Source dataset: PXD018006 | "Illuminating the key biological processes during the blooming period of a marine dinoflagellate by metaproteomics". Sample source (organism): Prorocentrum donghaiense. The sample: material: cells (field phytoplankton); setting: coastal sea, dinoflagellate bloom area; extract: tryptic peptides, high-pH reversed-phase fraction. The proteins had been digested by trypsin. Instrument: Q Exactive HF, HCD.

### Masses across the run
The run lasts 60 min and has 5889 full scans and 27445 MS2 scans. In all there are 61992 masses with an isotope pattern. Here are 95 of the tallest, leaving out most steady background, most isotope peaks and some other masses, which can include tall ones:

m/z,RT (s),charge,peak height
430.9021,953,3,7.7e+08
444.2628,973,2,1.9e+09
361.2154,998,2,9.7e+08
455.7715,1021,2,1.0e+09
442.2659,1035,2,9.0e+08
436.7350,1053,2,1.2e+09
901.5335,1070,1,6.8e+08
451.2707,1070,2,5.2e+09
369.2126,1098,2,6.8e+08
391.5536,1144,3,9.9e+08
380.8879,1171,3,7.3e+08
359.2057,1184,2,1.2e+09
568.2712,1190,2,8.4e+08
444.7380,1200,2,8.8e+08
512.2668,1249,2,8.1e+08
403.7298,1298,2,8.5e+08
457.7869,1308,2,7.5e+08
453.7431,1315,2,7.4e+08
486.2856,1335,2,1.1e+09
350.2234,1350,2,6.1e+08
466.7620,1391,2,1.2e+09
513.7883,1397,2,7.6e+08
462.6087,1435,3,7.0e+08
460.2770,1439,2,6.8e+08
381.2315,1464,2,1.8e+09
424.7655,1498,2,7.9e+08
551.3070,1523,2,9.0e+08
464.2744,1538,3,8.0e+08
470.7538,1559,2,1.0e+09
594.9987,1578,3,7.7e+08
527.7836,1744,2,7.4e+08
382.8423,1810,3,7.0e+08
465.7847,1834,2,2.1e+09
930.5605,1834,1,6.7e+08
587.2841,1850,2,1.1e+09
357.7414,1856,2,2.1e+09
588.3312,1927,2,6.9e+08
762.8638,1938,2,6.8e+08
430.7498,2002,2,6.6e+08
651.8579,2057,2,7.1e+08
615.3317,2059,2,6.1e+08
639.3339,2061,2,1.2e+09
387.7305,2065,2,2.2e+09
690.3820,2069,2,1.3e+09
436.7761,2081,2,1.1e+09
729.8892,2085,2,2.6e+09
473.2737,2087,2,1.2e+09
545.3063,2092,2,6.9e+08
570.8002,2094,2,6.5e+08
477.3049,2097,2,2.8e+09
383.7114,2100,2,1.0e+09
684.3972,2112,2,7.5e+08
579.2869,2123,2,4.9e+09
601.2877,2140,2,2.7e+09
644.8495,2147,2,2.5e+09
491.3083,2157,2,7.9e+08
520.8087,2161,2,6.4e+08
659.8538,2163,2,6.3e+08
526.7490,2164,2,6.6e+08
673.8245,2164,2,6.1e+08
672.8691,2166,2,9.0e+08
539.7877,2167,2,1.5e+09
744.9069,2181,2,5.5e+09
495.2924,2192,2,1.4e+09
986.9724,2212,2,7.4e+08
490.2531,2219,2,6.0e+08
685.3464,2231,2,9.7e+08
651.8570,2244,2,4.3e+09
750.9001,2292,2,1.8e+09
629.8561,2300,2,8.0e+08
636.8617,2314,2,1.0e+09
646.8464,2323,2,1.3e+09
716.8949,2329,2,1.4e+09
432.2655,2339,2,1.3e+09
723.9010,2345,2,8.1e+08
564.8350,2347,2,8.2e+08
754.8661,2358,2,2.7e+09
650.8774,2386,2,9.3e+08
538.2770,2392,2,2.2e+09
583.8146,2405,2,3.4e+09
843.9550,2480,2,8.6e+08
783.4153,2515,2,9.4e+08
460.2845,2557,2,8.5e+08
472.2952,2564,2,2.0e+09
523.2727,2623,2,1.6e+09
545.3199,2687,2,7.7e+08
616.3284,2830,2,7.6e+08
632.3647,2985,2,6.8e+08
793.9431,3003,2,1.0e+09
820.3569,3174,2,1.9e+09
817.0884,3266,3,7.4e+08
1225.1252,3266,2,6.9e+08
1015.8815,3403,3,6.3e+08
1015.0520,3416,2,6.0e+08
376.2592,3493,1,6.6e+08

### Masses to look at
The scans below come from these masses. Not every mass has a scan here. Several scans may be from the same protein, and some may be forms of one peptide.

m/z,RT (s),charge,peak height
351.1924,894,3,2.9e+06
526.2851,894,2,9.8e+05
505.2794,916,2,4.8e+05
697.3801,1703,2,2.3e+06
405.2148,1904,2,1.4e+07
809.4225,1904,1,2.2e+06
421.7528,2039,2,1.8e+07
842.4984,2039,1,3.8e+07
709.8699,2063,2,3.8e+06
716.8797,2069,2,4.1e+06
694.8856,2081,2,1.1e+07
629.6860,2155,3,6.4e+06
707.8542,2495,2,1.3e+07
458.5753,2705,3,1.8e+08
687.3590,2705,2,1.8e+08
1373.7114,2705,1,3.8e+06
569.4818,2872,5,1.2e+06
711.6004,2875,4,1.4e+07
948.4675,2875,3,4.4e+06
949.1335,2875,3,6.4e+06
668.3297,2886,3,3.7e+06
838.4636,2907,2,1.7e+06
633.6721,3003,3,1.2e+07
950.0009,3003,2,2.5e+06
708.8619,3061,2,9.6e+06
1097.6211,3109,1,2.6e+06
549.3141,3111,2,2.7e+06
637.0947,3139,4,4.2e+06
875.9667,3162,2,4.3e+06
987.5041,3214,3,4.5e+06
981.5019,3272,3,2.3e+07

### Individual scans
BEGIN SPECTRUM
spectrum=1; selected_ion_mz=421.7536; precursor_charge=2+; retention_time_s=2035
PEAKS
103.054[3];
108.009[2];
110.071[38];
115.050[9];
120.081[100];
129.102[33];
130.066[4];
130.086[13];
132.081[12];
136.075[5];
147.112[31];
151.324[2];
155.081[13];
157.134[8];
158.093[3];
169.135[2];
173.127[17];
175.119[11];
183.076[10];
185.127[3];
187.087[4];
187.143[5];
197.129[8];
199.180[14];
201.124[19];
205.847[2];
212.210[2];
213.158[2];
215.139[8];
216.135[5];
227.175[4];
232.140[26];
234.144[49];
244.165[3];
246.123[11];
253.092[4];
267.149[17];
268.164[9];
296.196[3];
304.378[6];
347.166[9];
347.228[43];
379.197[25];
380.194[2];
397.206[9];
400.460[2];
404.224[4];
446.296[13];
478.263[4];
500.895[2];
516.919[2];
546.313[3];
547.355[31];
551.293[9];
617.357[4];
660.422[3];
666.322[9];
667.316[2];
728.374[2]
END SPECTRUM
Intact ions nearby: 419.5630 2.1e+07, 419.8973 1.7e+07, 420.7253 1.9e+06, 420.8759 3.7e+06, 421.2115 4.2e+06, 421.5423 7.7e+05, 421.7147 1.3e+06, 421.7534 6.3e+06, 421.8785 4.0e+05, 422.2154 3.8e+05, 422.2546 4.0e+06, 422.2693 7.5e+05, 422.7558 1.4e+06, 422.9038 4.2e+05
Rank 1: [Gln->pyro-Glu]-QAITVLSK
Estimated probability: 99%
Peaks accounted for: 129.102 y1-H2O+ | 130.086 y1-NH3+ | 147.112 y1+ | 155.081 a2+ | 183.076 b2+ | 215.139 y4-NH3++ | 216.135 y2-H2O+ | 234.144 y2+ | 268.164 a3+ | 347.228 y3+ | 379.197 b4-H2O+ | 397.206 b4+ | 446.296 y4+ | 478.263 b5-H2O+ | 660.422 y6+

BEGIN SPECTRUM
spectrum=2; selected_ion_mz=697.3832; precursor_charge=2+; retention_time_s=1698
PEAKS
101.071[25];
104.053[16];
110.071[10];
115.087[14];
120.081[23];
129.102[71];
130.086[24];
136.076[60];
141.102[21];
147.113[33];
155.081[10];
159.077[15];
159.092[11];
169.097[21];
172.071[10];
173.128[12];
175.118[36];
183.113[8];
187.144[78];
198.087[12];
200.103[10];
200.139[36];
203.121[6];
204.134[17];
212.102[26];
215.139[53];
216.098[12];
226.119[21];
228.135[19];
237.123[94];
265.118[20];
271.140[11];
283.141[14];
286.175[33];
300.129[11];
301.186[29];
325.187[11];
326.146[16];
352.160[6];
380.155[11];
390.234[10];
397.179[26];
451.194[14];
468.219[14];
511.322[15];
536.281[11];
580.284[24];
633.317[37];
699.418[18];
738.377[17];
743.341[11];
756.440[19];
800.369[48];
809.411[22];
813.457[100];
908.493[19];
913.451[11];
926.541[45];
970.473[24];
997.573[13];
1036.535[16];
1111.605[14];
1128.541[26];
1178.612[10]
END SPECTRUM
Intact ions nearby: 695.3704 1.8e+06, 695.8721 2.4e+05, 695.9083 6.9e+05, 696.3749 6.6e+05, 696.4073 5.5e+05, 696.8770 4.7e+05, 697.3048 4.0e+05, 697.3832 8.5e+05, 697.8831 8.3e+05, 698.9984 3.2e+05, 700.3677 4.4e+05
Rank 1: unassigned

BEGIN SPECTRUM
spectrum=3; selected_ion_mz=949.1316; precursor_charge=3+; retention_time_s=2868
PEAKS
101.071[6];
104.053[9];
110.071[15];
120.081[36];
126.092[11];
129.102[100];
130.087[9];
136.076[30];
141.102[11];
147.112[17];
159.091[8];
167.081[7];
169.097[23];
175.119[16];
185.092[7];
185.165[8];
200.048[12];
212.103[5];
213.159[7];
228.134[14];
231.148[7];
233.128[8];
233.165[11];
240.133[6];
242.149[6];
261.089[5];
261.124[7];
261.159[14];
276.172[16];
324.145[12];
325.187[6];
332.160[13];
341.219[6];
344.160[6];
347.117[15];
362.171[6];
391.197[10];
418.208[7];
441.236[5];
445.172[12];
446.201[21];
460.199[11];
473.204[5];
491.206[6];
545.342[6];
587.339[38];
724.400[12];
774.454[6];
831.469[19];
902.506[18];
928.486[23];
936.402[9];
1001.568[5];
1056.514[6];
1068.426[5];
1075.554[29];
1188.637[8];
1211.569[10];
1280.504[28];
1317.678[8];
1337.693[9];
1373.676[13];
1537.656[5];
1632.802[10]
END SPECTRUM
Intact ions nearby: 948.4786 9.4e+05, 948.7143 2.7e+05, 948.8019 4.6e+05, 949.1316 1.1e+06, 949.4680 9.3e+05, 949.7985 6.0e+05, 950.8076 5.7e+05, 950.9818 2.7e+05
Rank 1: FKPAYNPYTEPSMEIFGFHPTLEK isolated at M+2
Estimated probability: 90%
Peaks accounted for: 104.053 imm(M) | 110.071 imm(H) | 120.081 imm(F) | 129.102 y1-H2O+ | 130.087 y1-NH3+ | 136.076 imm(Y) | 147.112 y1+ | 276.172 b2+ | 332.160 internal PAY | 344.160 internal PYT-H2O | 362.171 internal PYT | 441.236 internal PTLE | 445.172 internal EPSM | 446.201 internal PAYN | 587.339 y5+ | 724.400 y6+ | 928.486 y8+ | 1075.554 y9+ | 1188.637 y10+ | 1211.569 b10+ | 1317.678 y11+ | 1632.802 y14+

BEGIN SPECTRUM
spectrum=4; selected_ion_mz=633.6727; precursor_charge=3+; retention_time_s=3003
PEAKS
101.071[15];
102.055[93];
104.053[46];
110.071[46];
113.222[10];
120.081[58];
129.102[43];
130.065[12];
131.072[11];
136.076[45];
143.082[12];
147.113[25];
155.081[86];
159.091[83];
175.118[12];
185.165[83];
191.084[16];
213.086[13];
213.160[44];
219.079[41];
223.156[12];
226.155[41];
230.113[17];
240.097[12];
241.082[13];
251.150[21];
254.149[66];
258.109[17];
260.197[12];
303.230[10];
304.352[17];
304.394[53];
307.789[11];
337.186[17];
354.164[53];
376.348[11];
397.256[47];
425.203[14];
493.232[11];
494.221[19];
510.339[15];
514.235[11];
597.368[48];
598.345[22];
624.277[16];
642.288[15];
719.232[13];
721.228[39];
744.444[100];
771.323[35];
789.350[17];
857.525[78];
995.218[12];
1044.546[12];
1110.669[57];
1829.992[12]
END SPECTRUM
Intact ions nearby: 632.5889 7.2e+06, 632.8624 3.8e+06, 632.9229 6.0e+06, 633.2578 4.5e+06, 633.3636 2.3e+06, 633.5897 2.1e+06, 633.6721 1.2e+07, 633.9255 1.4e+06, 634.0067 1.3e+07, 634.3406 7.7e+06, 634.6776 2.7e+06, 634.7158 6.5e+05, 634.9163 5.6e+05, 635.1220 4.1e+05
Rank 1: QEIASMEPGVLFSLHLK
Estimated probability: 99%
Peaks accounted for: 101.071 a1+ | 102.055 imm(E) | 104.053 imm(M) | 110.071 imm(H) | 120.081 imm(F) | 129.102 y1-H2O+ | 147.113 y1+ | 155.081 internal PG | 185.165 internal VL-CO | 191.084 internal SM-CO | 213.160 internal VL | 219.079 internal SM | 223.156 internal LH-CO | 230.113 a2+ | 240.097 b2-H2O+ | 241.082 b2-NH3+ | 251.150 internal LH | 254.149 internal PGV | 258.109 b2+ | 260.197 y2+ | 354.164 b3-NH3+ | 397.256 y3+ | 425.203 b4-NH3+ | 510.339 y4+ | 597.368 y5+ | 642.288 b6-H2O+ | 744.444 y6+ | 789.350 b7+ | 857.525 y7+ | 1110.669 y10+

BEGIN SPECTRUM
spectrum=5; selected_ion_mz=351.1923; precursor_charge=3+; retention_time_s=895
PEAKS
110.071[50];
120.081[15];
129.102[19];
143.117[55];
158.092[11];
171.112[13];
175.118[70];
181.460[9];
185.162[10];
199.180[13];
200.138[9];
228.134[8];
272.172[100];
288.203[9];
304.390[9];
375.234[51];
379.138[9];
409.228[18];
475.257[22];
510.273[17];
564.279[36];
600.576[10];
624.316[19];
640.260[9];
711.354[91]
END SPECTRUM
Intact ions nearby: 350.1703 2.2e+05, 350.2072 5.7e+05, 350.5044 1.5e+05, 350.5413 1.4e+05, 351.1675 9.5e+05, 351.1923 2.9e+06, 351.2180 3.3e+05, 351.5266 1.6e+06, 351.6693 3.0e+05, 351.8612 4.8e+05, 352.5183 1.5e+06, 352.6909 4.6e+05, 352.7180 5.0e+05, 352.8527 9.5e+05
Rank 1: IGGLSNTHPR
Estimated probability: 99%
Peaks accounted for: 110.071 imm(H) | 143.117 a2+ | 158.092 y1-NH3+ | 171.112 b2+ | 175.118 y1+ | 200.138 a3+ | 228.134 b3+ | 272.172 y2+ | 409.228 y3+ | 510.273 y4+ | 624.316 y5+ | 711.354 y6+

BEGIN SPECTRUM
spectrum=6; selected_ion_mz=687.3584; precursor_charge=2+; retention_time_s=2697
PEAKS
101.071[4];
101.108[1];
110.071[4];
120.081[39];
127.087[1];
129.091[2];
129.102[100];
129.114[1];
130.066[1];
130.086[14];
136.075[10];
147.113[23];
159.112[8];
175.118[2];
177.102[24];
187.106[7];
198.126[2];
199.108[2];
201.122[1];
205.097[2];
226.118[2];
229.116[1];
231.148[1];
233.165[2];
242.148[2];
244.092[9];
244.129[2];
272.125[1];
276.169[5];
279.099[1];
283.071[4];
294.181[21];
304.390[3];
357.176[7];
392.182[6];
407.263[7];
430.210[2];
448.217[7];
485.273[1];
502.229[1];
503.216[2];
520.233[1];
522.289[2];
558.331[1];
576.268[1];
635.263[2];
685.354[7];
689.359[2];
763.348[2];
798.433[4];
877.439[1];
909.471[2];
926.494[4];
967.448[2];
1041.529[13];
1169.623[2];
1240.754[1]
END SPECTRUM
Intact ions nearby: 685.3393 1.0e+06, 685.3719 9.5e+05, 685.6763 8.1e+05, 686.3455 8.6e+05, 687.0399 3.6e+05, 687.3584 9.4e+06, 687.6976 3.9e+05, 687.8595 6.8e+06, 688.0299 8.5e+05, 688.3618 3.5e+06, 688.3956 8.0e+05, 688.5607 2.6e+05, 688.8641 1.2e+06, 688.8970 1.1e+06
Rank 1: GFKDQIYDIFK
Estimated probability: 99%
Peaks accounted for: 101.071 imm(Q) | 101.108 imm(K) | 120.081 imm(F) | 129.102 y1-H2O+ | 130.086 y1-NH3+ | 136.075 imm(Y) | 147.113 y1+ | 177.102 a2+ | 201.122 internal DI-CO | 205.097 b2+ | 229.116 internal DI | 242.148 internal QI | 244.092 internal DQ | 244.129 internal KD | 276.169 y2-H2O+ | 294.181 y2+ | 357.176 internal DQI | 392.182 internal IYD | 407.263 y3+ | 430.210 b4-H2O+ | 448.217 b4+ | 485.273 internal KDQI | 522.289 y4+ | 576.268 b5+ | 685.354 y5+ | 689.359 b6+ | 798.433 y6+ | 909.471 y7-NH3+ | 926.494 y7+ | 967.448 b8+ | 1041.529 y8+ | 1169.623 y9+

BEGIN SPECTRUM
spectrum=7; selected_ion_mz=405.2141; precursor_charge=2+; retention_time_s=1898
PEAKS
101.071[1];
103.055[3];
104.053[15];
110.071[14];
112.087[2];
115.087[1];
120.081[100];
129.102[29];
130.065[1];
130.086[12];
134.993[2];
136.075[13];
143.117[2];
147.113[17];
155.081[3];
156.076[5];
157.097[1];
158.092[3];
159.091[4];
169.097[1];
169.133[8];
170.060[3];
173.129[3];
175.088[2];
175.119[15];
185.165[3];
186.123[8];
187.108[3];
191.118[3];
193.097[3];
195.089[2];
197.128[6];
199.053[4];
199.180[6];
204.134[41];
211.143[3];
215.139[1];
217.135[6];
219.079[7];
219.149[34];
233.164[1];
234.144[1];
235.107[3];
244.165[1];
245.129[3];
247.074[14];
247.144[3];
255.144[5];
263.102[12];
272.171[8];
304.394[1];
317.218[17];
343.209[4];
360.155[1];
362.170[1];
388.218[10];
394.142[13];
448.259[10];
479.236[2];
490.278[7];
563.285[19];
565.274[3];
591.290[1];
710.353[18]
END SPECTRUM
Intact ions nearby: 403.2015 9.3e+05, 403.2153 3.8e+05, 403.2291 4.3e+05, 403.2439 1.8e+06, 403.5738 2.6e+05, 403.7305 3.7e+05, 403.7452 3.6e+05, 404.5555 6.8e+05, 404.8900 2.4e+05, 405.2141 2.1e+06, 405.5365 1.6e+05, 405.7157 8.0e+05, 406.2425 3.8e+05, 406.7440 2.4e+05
Rank 1: VFDMIGK
Estimated probability: 99%
Peaks accounted for: 104.053 imm(M) | 120.081 imm(F) | 129.102 y1-H2O+ | 130.086 y1-NH3+ | 147.113 y1+ | 186.123 y2-H2O+ | 187.108 y2-NH3+ | 204.134 y2+ | 217.135 internal MI-CO | 219.079 internal DM-CO | 219.149 a2+ | 235.107 internal FD-CO | 245.129 internal MI | 247.074 internal DM | 247.144 b2+ | 263.102 internal FD | 317.218 y3+ | 360.155 internal DMI | 362.170 b3+ | 394.142 internal FDM | 448.259 y4+ | 563.285 y5+ | 710.353 y6+

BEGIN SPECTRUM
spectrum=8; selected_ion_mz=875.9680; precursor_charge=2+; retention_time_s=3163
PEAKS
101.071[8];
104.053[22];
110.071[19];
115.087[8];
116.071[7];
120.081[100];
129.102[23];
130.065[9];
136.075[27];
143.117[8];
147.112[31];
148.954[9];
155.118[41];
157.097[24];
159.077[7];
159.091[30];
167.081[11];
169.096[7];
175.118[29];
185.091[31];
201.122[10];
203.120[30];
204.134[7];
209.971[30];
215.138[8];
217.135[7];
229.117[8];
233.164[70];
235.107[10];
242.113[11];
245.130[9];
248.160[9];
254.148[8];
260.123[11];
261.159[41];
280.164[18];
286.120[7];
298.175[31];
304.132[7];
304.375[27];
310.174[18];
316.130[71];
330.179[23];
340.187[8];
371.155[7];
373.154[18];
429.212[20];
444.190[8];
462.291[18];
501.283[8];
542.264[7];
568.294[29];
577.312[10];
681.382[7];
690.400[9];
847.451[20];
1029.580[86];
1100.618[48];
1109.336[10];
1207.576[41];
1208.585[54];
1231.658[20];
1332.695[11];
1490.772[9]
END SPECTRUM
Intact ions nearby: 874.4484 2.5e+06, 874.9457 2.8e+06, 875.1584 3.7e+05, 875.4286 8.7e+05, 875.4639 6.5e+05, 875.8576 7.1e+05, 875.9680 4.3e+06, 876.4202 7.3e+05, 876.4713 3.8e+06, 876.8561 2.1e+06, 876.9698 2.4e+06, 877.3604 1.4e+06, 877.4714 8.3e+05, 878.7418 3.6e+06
Rank 1: LFSATMAPEILDLTTK
Estimated probability: 99%
Peaks accounted for: 104.053 imm(M) | 120.081 imm(F) | 129.102 y1-H2O+ | 147.112 y1+ | 233.164 a2+ | 242.113 internal SAT-H2O | 248.160 y2+ | 260.123 internal SAT | 261.159 b2+ | 286.120 internal ATM-H2O | 304.132 internal ATM | 330.179 b3-H2O+ | 340.187 internal PEI | 462.291 y4+ | 568.294 internal PEILD | 577.312 y5+ | 681.382 internal PEILDL | 690.400 y6+ | 1029.580 y9+ | 1100.618 y10+ | 1231.658 y11+ | 1332.695 y12+ | 1490.772 y14+

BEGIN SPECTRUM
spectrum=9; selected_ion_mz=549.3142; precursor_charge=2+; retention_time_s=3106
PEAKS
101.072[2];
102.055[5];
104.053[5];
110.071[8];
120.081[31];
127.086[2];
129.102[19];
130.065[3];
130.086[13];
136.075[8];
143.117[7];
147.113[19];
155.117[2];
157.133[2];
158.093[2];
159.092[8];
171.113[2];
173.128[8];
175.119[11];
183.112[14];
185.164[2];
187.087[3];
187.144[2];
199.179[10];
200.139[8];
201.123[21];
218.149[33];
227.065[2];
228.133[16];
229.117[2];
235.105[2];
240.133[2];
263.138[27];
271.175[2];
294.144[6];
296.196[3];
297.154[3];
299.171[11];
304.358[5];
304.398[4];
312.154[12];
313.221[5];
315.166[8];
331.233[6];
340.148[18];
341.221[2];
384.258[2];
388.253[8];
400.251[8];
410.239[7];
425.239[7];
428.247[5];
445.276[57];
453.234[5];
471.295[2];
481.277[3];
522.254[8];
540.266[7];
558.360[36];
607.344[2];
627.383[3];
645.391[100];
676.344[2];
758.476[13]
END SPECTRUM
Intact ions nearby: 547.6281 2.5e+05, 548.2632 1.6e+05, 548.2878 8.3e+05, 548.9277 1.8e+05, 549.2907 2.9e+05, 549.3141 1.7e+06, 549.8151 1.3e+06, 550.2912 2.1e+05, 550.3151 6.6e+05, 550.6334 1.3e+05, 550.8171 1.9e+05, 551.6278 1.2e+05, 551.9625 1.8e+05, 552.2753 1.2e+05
Rank 1: [Gln->pyro-Glu]-QDLLSLGGLAK
Estimated probability: 99%
Peaks accounted for: 101.072 imm(Q) | 129.102 y1-H2O+ | 130.086 y1-NH3+ | 143.117 internal LG-CO | 147.113 y1+ | 171.113 internal LG | 200.139 y2-H2O+ | 201.123 y2-NH3+ | 218.149 y2+ | 227.065 b2+ | 228.133 internal LGG | 229.117 internal DL | 299.171 internal GGLA | 312.154 a3+ | 313.221 y3-H2O+ | 315.166 internal SLGG | 331.233 y3+ | 340.148 b3+ | 388.253 y4+ | 425.239 a4+ | 428.247 y5-NH3+ | 445.276 y5+ | 453.234 b4+ | 522.254 b5-H2O+ | 540.266 b5+ | 558.360 y6+ | 627.383 y7-H2O+ | 645.391 y7+ | 758.476 y8+

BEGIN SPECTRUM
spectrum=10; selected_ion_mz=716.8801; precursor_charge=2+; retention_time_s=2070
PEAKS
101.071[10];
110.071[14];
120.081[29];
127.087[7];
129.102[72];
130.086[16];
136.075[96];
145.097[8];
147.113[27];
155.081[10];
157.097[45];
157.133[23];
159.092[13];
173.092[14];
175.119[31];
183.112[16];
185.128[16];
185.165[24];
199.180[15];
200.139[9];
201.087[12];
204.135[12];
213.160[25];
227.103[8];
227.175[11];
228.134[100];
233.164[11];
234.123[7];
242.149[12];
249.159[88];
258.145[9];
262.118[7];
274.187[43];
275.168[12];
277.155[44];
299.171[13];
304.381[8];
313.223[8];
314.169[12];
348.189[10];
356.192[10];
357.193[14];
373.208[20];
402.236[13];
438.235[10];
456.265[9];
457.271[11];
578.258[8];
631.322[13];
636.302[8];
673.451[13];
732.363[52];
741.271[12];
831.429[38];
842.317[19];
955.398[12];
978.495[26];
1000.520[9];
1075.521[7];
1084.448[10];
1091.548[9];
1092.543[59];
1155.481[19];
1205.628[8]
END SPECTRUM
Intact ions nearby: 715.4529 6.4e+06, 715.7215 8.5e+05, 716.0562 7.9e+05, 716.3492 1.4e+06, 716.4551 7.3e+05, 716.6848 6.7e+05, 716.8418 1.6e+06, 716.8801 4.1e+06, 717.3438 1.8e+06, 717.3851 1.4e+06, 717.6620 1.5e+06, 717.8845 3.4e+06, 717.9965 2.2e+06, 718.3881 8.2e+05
Rank 1: GVAINFVTNQDVR
Estimated probability: 99%
Peaks accounted for: 101.071 imm(Q) | 120.081 imm(F) | 129.102 a2+ | 157.097 b2+ | 175.119 y1+ | 200.139 a3+ | 228.134 b3+ | 274.187 y2+ | 299.171 internal AIN | 348.189 internal FVT | 438.235 b5-NH3+ | 732.363 y6+ | 831.429 y7+ | 978.495 y8+ | 1075.521 y9-NH3+ | 1092.543 y9+ | 1205.628 y10+

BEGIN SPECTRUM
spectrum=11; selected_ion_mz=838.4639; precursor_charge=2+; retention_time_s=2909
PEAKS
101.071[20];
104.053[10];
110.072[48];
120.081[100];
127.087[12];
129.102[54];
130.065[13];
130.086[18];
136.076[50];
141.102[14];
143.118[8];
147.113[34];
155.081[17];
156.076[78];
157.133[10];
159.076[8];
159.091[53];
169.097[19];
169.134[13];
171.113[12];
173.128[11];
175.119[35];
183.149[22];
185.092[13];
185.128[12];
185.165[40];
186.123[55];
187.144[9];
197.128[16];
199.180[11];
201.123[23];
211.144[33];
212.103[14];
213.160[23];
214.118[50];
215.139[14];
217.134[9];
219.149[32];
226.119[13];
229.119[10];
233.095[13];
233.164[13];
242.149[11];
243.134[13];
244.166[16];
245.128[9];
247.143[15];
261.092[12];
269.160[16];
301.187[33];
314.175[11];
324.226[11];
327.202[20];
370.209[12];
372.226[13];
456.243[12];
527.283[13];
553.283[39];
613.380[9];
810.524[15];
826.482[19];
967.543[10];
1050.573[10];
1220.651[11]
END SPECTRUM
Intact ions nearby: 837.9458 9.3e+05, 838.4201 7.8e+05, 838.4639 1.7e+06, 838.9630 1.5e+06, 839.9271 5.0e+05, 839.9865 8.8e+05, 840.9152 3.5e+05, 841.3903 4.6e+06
Rank 1: NVLEAVSHPFIVTLH
Estimated probability: 99%
Peaks accounted for: 110.072 imm(H) | 120.081 imm(F) | 156.076 y1+ | 186.123 a2+ | 214.118 b2+ | 269.160 y2+ | 327.202 b3+ | 370.209 y3+ | 456.243 b4+ | 527.283 b5+ | 826.482 y7+ | 1050.573 y9+

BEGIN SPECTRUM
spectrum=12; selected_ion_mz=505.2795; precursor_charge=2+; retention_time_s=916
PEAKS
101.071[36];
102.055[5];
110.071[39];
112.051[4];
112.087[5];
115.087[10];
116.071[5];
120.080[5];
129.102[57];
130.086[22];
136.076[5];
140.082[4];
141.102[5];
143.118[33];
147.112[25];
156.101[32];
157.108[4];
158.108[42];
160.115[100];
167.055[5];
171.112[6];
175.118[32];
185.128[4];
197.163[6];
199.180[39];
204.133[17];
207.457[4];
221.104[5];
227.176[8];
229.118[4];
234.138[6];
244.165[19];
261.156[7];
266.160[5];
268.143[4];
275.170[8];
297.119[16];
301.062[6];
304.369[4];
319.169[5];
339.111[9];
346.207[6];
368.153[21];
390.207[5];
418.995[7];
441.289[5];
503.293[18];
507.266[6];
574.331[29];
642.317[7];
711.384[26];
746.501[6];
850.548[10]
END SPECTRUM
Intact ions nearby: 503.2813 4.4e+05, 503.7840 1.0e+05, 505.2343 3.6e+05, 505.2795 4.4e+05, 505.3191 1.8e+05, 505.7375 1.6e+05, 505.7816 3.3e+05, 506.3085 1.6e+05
Rank 1: GIQHALAGSR
Estimated probability: 95%
Peaks accounted for: 101.071 imm(Q) | 110.071 imm(H) | 112.087 imm(R-NH3) | 143.118 a2+ | 157.108 y1-H2O+ | 171.112 b2+ | 175.118 y1+ | 319.169 y3+ | 390.207 y4+ | 503.293 y5+ | 507.266 b5+ | 574.331 y6+ | 711.384 y7+

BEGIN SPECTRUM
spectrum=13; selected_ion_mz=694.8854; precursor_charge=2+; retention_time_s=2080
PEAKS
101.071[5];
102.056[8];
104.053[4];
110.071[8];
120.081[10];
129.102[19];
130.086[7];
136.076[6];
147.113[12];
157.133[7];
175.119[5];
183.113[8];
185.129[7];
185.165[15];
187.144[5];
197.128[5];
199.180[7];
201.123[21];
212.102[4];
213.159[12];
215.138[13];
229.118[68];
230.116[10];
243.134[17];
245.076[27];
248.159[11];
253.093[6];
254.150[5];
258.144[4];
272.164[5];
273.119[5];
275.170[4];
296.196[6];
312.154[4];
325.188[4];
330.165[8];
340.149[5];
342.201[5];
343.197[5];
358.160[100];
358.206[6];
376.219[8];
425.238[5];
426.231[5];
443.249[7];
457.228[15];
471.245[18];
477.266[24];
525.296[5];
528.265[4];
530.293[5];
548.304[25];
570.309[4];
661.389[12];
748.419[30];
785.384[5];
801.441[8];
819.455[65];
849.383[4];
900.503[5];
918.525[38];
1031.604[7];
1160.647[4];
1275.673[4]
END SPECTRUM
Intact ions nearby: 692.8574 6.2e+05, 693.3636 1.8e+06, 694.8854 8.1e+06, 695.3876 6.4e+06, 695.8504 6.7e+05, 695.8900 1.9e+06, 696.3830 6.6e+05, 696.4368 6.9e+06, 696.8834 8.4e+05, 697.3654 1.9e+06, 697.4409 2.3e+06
Rank 1: IEDLVASIATQTK
Estimated probability: 75%
Other candidates: other (25%)
Peaks accounted for: 101.071 imm(Q) | 102.056 imm(E) | 129.102 y1-H2O+ | 130.086 y1-NH3+ | 147.113 y1+ | 157.133 internal IA-CO | 183.113 internal SI-H2O | 185.129 internal IA | 185.165 internal LV-CO | 201.123 internal SI | 213.159 internal LV | 215.138 a2+ | 229.118 internal DL | 243.134 b2+ | 245.076 internal ED | 248.159 y2+ | 258.144 internal VAS | 330.165 a3+ | 340.149 b3-H2O+ | 343.197 internal ASIA | 358.160 b3+ | 358.206 y3-H2O+ | 376.219 y3+ | 443.249 a4+ | 457.228 internal EDLV | 471.245 b4+ | 477.266 y4+ | 530.293 y5-H2O+ | 548.304 y5+ | 570.309 b5+ | 661.389 y6+ | 748.419 y7+ | 801.441 y8-H2O+ | 819.455 y8+ | 918.525 y9+ | 1031.604 y10+ | 1275.673 y12+

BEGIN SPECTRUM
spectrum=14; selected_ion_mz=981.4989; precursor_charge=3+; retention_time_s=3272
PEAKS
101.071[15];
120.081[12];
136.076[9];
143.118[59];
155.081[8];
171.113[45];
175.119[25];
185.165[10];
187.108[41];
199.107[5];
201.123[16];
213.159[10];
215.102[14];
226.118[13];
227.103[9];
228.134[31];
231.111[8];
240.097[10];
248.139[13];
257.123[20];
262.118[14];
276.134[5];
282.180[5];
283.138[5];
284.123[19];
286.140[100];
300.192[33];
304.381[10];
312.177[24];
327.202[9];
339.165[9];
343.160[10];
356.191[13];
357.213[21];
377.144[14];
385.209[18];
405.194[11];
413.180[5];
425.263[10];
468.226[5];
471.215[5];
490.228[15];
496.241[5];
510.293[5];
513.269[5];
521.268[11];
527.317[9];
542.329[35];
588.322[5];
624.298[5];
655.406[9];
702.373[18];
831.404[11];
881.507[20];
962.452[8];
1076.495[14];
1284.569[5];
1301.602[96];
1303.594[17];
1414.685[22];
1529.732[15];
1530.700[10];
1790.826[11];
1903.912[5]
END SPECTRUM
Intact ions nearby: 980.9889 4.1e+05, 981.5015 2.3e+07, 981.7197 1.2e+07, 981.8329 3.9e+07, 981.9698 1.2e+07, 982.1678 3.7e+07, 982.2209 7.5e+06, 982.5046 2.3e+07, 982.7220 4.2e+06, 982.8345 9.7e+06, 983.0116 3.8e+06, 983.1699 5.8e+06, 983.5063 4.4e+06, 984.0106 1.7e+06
Rank 1: GIDVQQVSLVINFDLPQNMENYLHR
Estimated probability: 99%
Peaks accounted for: 101.071 imm(Q) | 120.081 imm(F) | 136.076 imm(Y) | 143.118 a2+ | 171.113 b2+ | 175.119 y1+ | 185.165 internal LV-CO | 187.108 internal VS | 201.123 internal SL | 213.159 internal LV | 215.102 internal DV | 226.118 internal PQ | 228.134 internal VQ | 257.123 internal QQ | 262.118 internal NF | 282.180 internal VSL-H2O | 286.140 b3+ | 300.192 internal VSL | 312.177 y2+ | 327.202 internal VIN | 343.160 internal DVQ | 356.191 internal VQQ | 357.213 a4+ | 377.144 internal NFD | 385.209 b4+ | 425.263 y3+ | 490.228 internal INFD | 496.241 b5-NH3+ | 513.269 b5+ | 588.322 y4+ | 624.298 b6-NH3+ | 702.373 y5+ | 831.404 y6+ | 962.452 y7+ | 1076.495 y8+ | 1284.569 y10-NH3+ | 1301.602 y10+ | 1414.685 y11+ | 1529.732 y12+ | 1790.826 y14+ | 1903.912 y15+

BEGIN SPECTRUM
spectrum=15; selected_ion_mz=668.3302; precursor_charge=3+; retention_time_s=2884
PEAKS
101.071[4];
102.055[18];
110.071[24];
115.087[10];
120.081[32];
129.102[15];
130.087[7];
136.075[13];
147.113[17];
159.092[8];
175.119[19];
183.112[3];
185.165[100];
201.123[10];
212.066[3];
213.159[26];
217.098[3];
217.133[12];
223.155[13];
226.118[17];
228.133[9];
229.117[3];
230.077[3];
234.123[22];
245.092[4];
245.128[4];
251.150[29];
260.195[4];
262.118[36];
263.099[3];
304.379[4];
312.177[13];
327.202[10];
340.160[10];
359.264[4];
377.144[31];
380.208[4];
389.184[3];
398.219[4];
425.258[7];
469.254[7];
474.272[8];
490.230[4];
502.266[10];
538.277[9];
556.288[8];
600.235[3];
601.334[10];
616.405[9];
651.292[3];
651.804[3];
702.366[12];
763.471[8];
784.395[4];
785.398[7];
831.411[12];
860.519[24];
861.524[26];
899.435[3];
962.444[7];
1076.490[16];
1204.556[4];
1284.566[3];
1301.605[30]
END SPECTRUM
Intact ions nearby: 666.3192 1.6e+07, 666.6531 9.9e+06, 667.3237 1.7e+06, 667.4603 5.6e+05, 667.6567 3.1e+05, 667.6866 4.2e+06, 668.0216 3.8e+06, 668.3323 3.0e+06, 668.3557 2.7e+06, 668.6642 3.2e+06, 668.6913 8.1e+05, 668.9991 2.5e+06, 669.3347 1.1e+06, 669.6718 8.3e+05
Relative to scan 14, the neutral mass is about 939.51 Da lighter. Shared peaks include scan 14's y1+, y2+, y3+, y5+, y6+, y7+ and y8+.
Rank 1: VINFDLPQNMENYLHR
Estimated probability: 99%
Peaks accounted for: 101.071 imm(Q) | 102.055 imm(E) | 110.071 imm(H) | 120.081 imm(F) | 136.075 imm(Y) | 175.119 y1+ | 185.165 a2+ | 201.123 internal DL-CO | 213.159 b2+ | 223.155 internal LH-CO | 226.118 internal PQ | 228.133 internal IN | 229.117 internal DL | 234.123 internal NF-CO | 251.150 internal LH | 262.118 internal NF | 312.177 y2+ | 327.202 b3+ | 340.160 internal PQN | 377.144 internal NFD | 425.258 y3+ | 474.272 b4+ | 490.230 internal INFD | 702.366 y5+ | 831.411 y6+ | 962.444 y7+ | 1076.490 y8+ | 1204.556 y9+ | 1284.566 y10-NH3+ | 1301.605 b11+

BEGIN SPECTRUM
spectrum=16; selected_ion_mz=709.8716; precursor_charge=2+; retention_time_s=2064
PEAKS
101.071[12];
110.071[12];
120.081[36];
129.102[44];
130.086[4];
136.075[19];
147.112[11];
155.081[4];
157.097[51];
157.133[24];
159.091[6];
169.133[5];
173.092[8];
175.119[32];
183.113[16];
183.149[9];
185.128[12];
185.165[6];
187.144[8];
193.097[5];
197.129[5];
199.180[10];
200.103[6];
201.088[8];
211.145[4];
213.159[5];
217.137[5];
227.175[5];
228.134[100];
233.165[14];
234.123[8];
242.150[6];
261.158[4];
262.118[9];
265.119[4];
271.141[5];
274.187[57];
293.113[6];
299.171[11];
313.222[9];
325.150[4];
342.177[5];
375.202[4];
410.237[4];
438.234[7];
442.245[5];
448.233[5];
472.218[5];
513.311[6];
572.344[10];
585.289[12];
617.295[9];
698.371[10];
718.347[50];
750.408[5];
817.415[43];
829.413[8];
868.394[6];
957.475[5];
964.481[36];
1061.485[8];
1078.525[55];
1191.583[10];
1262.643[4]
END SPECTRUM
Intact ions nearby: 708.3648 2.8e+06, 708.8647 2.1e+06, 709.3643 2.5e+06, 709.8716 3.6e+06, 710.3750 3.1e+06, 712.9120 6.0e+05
Rank 1: GVAINFVTNNDVR
Estimated probability: 99%
Peaks accounted for: 120.081 imm(F) | 129.102 a2+ | 157.097 b2+ | 157.133 internal AI-CO | 175.119 y1+ | 185.128 internal AI | 228.134 b3+ | 234.123 internal NF-CO | 262.118 internal NF | 274.187 y2+ | 299.171 internal AIN | 375.202 internal INF | 438.234 b5-NH3+ | 617.295 y5+ | 718.347 y6+ | 817.415 y7+ | 964.481 y8+ | 1078.525 y9+ | 1262.643 y11+

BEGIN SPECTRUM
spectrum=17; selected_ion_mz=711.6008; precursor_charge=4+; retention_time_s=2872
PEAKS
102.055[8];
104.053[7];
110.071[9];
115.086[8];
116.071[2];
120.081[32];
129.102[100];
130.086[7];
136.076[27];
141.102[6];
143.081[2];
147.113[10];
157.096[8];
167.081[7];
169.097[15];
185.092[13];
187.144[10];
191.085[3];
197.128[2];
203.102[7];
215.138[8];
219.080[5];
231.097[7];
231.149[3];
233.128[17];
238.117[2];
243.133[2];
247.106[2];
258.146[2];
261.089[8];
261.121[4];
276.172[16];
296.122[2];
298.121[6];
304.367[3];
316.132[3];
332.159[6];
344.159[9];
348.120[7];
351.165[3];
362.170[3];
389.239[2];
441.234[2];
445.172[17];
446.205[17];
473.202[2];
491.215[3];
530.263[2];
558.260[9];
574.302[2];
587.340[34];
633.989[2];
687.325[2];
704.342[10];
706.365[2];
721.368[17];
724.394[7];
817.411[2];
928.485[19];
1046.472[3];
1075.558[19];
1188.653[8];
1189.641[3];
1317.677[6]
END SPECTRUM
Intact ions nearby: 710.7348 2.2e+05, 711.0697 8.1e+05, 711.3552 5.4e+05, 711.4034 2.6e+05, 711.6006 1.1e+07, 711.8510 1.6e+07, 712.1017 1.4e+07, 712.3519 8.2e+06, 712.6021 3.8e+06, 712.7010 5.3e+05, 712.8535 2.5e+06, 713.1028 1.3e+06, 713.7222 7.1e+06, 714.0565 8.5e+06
Rank 1: FKPAYNPYTEPSMEIFGFHPTLEK
Estimated probability: 90%
Peaks accounted for: 102.055 imm(E) | 104.053 imm(M) | 110.071 imm(H) | 120.081 imm(F) | 129.102 y1-H2O+ | 130.086 y1-NH3+ | 136.076 imm(Y) | 147.113 y1+ | 258.146 y2-H2O+ | 276.172 b2+ | 298.121 internal PSM-H2O | 316.132 internal PSM | 332.159 internal PAY | 344.159 internal PYT-H2O | 348.120 internal SME | 362.170 internal PYT | 389.239 y3+ | 441.234 internal PTLE | 445.172 internal EPSM | 446.205 internal PAYN | 491.215 internal PYTE | 558.260 internal PSMEI | 587.340 y5+ | 704.342 b6-NH3+ | 721.368 b6+ | 724.394 y6+ | 928.485 y8+ | 1075.558 y9+ | 1188.653 y10+ | 1317.677 y11+

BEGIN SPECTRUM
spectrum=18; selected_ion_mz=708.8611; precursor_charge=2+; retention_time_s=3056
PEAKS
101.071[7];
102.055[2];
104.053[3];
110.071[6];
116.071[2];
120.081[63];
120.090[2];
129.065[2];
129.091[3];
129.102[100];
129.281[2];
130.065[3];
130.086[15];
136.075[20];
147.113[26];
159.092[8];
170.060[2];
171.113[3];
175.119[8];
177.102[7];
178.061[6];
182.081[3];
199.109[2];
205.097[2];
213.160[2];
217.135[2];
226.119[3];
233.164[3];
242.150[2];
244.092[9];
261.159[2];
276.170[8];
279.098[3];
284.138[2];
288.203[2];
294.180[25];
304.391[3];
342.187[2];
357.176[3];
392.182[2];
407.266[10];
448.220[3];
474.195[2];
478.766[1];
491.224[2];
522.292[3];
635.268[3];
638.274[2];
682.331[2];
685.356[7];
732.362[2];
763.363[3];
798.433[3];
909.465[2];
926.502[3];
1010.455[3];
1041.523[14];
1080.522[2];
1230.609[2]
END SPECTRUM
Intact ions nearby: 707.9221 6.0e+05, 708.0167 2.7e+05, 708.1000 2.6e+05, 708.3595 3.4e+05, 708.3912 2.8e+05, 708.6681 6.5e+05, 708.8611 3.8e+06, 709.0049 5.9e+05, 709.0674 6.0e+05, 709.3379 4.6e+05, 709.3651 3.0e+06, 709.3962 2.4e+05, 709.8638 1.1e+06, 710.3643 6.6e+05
Relative to scan 6, the neutral mass is about 43.01 Da heavier. Shared peaks include scan 6's y1+, y2+, y3+, y4+, y5+, y6+, y7+ and y8+. Shifted by that mass: scan 6's b4+ to 491.224, b6+ to 732.362, b8+ to 1010.455.
Rank 1: [Carbamyl]-GFKDQIYDIFK
Estimated probability: 70%
Other candidates: GFK[Carbamyl]DQIYDIFK (20%)
The fragments leave the site open.
Peaks accounted for (best match): 101.071 imm(Q) | 120.081 imm(F) | 129.102 y1-H2O+ | 130.086 y1-NH3+ | 136.075 imm(Y) | 147.113 y1+ | 233.164 internal IF-CO | 242.150 internal QI | 244.092 internal DQ | 261.159 internal IF | 276.170 y2-H2O+ | 279.098 internal YD | 294.180 y2+ | 357.176 internal DQI | 392.182 internal IYD | 407.266 y3+ | 448.220 b7++ | 474.195 b4-NH3+ | 491.224 b4+ | 522.292 y4+ | 685.356 y5+ | 732.362 b6+ | 798.433 y6+ | 909.465 y7-NH3+ | 926.502 y7+ | 1010.455 b8+ | 1041.523 y8+

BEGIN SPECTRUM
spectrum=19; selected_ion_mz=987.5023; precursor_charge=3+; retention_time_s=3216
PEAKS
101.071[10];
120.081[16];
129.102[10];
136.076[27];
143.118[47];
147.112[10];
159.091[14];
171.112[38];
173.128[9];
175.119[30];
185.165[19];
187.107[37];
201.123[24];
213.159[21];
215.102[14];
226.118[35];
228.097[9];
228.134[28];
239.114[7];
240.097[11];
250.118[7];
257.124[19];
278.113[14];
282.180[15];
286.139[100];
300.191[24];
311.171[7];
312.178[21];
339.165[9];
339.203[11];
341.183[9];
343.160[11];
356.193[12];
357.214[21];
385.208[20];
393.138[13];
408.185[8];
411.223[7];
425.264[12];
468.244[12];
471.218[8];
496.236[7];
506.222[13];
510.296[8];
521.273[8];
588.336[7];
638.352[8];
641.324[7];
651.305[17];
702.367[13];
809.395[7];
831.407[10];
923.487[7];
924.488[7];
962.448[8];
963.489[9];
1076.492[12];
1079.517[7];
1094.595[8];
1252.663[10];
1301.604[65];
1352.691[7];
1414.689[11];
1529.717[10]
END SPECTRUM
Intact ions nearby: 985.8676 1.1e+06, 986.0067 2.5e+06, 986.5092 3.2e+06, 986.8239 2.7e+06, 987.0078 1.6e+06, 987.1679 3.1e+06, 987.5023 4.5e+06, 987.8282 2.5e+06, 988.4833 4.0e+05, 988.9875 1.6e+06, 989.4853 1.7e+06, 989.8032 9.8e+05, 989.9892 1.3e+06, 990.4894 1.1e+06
Rank 1: GIDVQQVSLVINFDLP[Oxidation]QNMENYLHR isolated at M+2
Estimated probability: 95%
Peaks accounted for: 101.071 imm(Q) | 120.081 imm(F) | 136.076 imm(Y) | 143.118 a2+ | 171.112 b2+ | 175.119 y1+ | 282.180 internal VSL-H2O | 286.139 b3+ | 300.191 internal VSL | 312.178 y2+ | 343.160 internal DVQ | 356.193 internal VQQ | 357.214 a4+ | 385.208 b4+ | 425.264 y3+ | 471.218 internal DVQQ | 496.236 b5-NH3+ | 641.324 b6+ | 702.367 y5+ | 831.407 y6+ | 923.487 b9-NH3+ | 924.488 b9-NH3+ isotope | 962.448 y7+ | 1076.492 y8+

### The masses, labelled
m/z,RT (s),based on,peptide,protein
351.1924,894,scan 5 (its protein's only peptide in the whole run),IGGLSNTHPR,Cryptochrome DASH (A0ABN9TP85) (rests on one peptide)
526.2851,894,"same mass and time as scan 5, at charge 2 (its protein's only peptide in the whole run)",IGGLSNTHPR,Cryptochrome DASH (A0ABN9TP85) (rests on one peptide)
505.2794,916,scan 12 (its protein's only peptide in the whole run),GIQHALAGSR,Uncharacterized protein (A0ABN9VLI5) (rests on one peptide)
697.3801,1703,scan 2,unknown,-
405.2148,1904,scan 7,VFDMIGK,RNA helicase (A0ABN9QBJ5)
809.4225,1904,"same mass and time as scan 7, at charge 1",VFDMIGK,RNA helicase (A0ABN9QBJ5)
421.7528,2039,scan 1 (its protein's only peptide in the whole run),[Gln->pyro-Glu]-QAITVLSK,Cytochrome b5 heme-binding domain-containing protein (A0ABN9R4H5) (rests on one peptide)
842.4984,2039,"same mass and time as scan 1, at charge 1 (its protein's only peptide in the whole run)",[Gln->pyro-Glu]-QAITVLSK,Cytochrome b5 heme-binding domain-containing protein (A0ABN9R4H5) (rests on one peptide)
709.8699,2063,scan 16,GVAINFVTNNDVR,RNA helicase (A0ABN9QBJ5)
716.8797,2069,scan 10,GVAINFVTNQDVR,a variant or close relative of RNA helicase (A0ABN9QBJ5)
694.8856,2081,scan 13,IEDLVASIATQTK (uncertain),-
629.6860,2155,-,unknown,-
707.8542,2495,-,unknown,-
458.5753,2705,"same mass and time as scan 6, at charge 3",GFKDQIYDIFK,RNA helicase (A0ABN9QBJ5)
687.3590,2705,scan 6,GFKDQIYDIFK,RNA helicase (A0ABN9QBJ5)
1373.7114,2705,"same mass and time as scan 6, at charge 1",GFKDQIYDIFK,RNA helicase (A0ABN9QBJ5)
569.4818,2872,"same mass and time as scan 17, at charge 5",FKPAYNPYTEPSMEIFGFHPTLEK,phenylalanine--tRNA ligase (A0ABN9QH69)
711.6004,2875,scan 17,FKPAYNPYTEPSMEIFGFHPTLEK,phenylalanine--tRNA ligase (A0ABN9QH69)
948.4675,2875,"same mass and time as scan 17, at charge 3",FKPAYNPYTEPSMEIFGFHPTLEK,phenylalanine--tRNA ligase (A0ABN9QH69)
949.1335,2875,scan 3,FKPAYNPYTEPSMEIFGFHPTLEK isolated at M+2,phenylalanine--tRNA ligase (A0ABN9QH69)
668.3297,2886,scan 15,VINFDLPQNMENYLHR,RNA helicase (A0ABN9QBJ5)
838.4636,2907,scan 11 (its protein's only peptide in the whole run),NVLEAVSHPFIVTLH,Protein kinase domain-containing protein (A0ABN9Y2Q4) (rests on one peptide)
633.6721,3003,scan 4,QEIASMEPGVLFSLHLK,EF-hand domain-containing protein (A0ABN9T379)
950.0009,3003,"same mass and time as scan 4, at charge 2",QEIASMEPGVLFSLHLK,EF-hand domain-containing protein (A0ABN9T379)
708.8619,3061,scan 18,[Carbamyl]-GFKDQIYDIFK (site uncertain),RNA helicase (A0ABN9QBJ5)
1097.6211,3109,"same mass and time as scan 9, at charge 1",[Gln->pyro-Glu]-QDLLSLGGLAK,phenylalanine--tRNA ligase (A0ABN9QH69)
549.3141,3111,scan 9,[Gln->pyro-Glu]-QDLLSLGGLAK,phenylalanine--tRNA ligase (A0ABN9QH69)
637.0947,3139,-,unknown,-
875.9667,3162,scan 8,LFSATMAPEILDLTTK,RNA helicase (A0ABN9QBJ5)
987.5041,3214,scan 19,GIDVQQVSLVINFDLP[Oxidation]QNMENYLHR isolated at M+2,RNA helicase (A0ABN9QBJ5)
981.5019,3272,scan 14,GIDVQQVSLVINFDLPQNMENYLHR,RNA helicase (A0ABN9QBJ5)

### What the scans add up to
- Scans 3, 9 and 17: 2 peptides of phenylalanine--tRNA ligase (PCOR1329_LOCUS10351, A0ABN9QH69, Prorocentrum cordatum). These scans cover residues 421-431 and 688-711 of its 785 residues.
- Scans 6, 7, 8, 10, 14, 15, 16, 18 and 19: 7 peptides of RNA helicase (PCOR1329_LOCUS9816, A0ABN9QBJ5, Prorocentrum cordatum) or of its close relatives.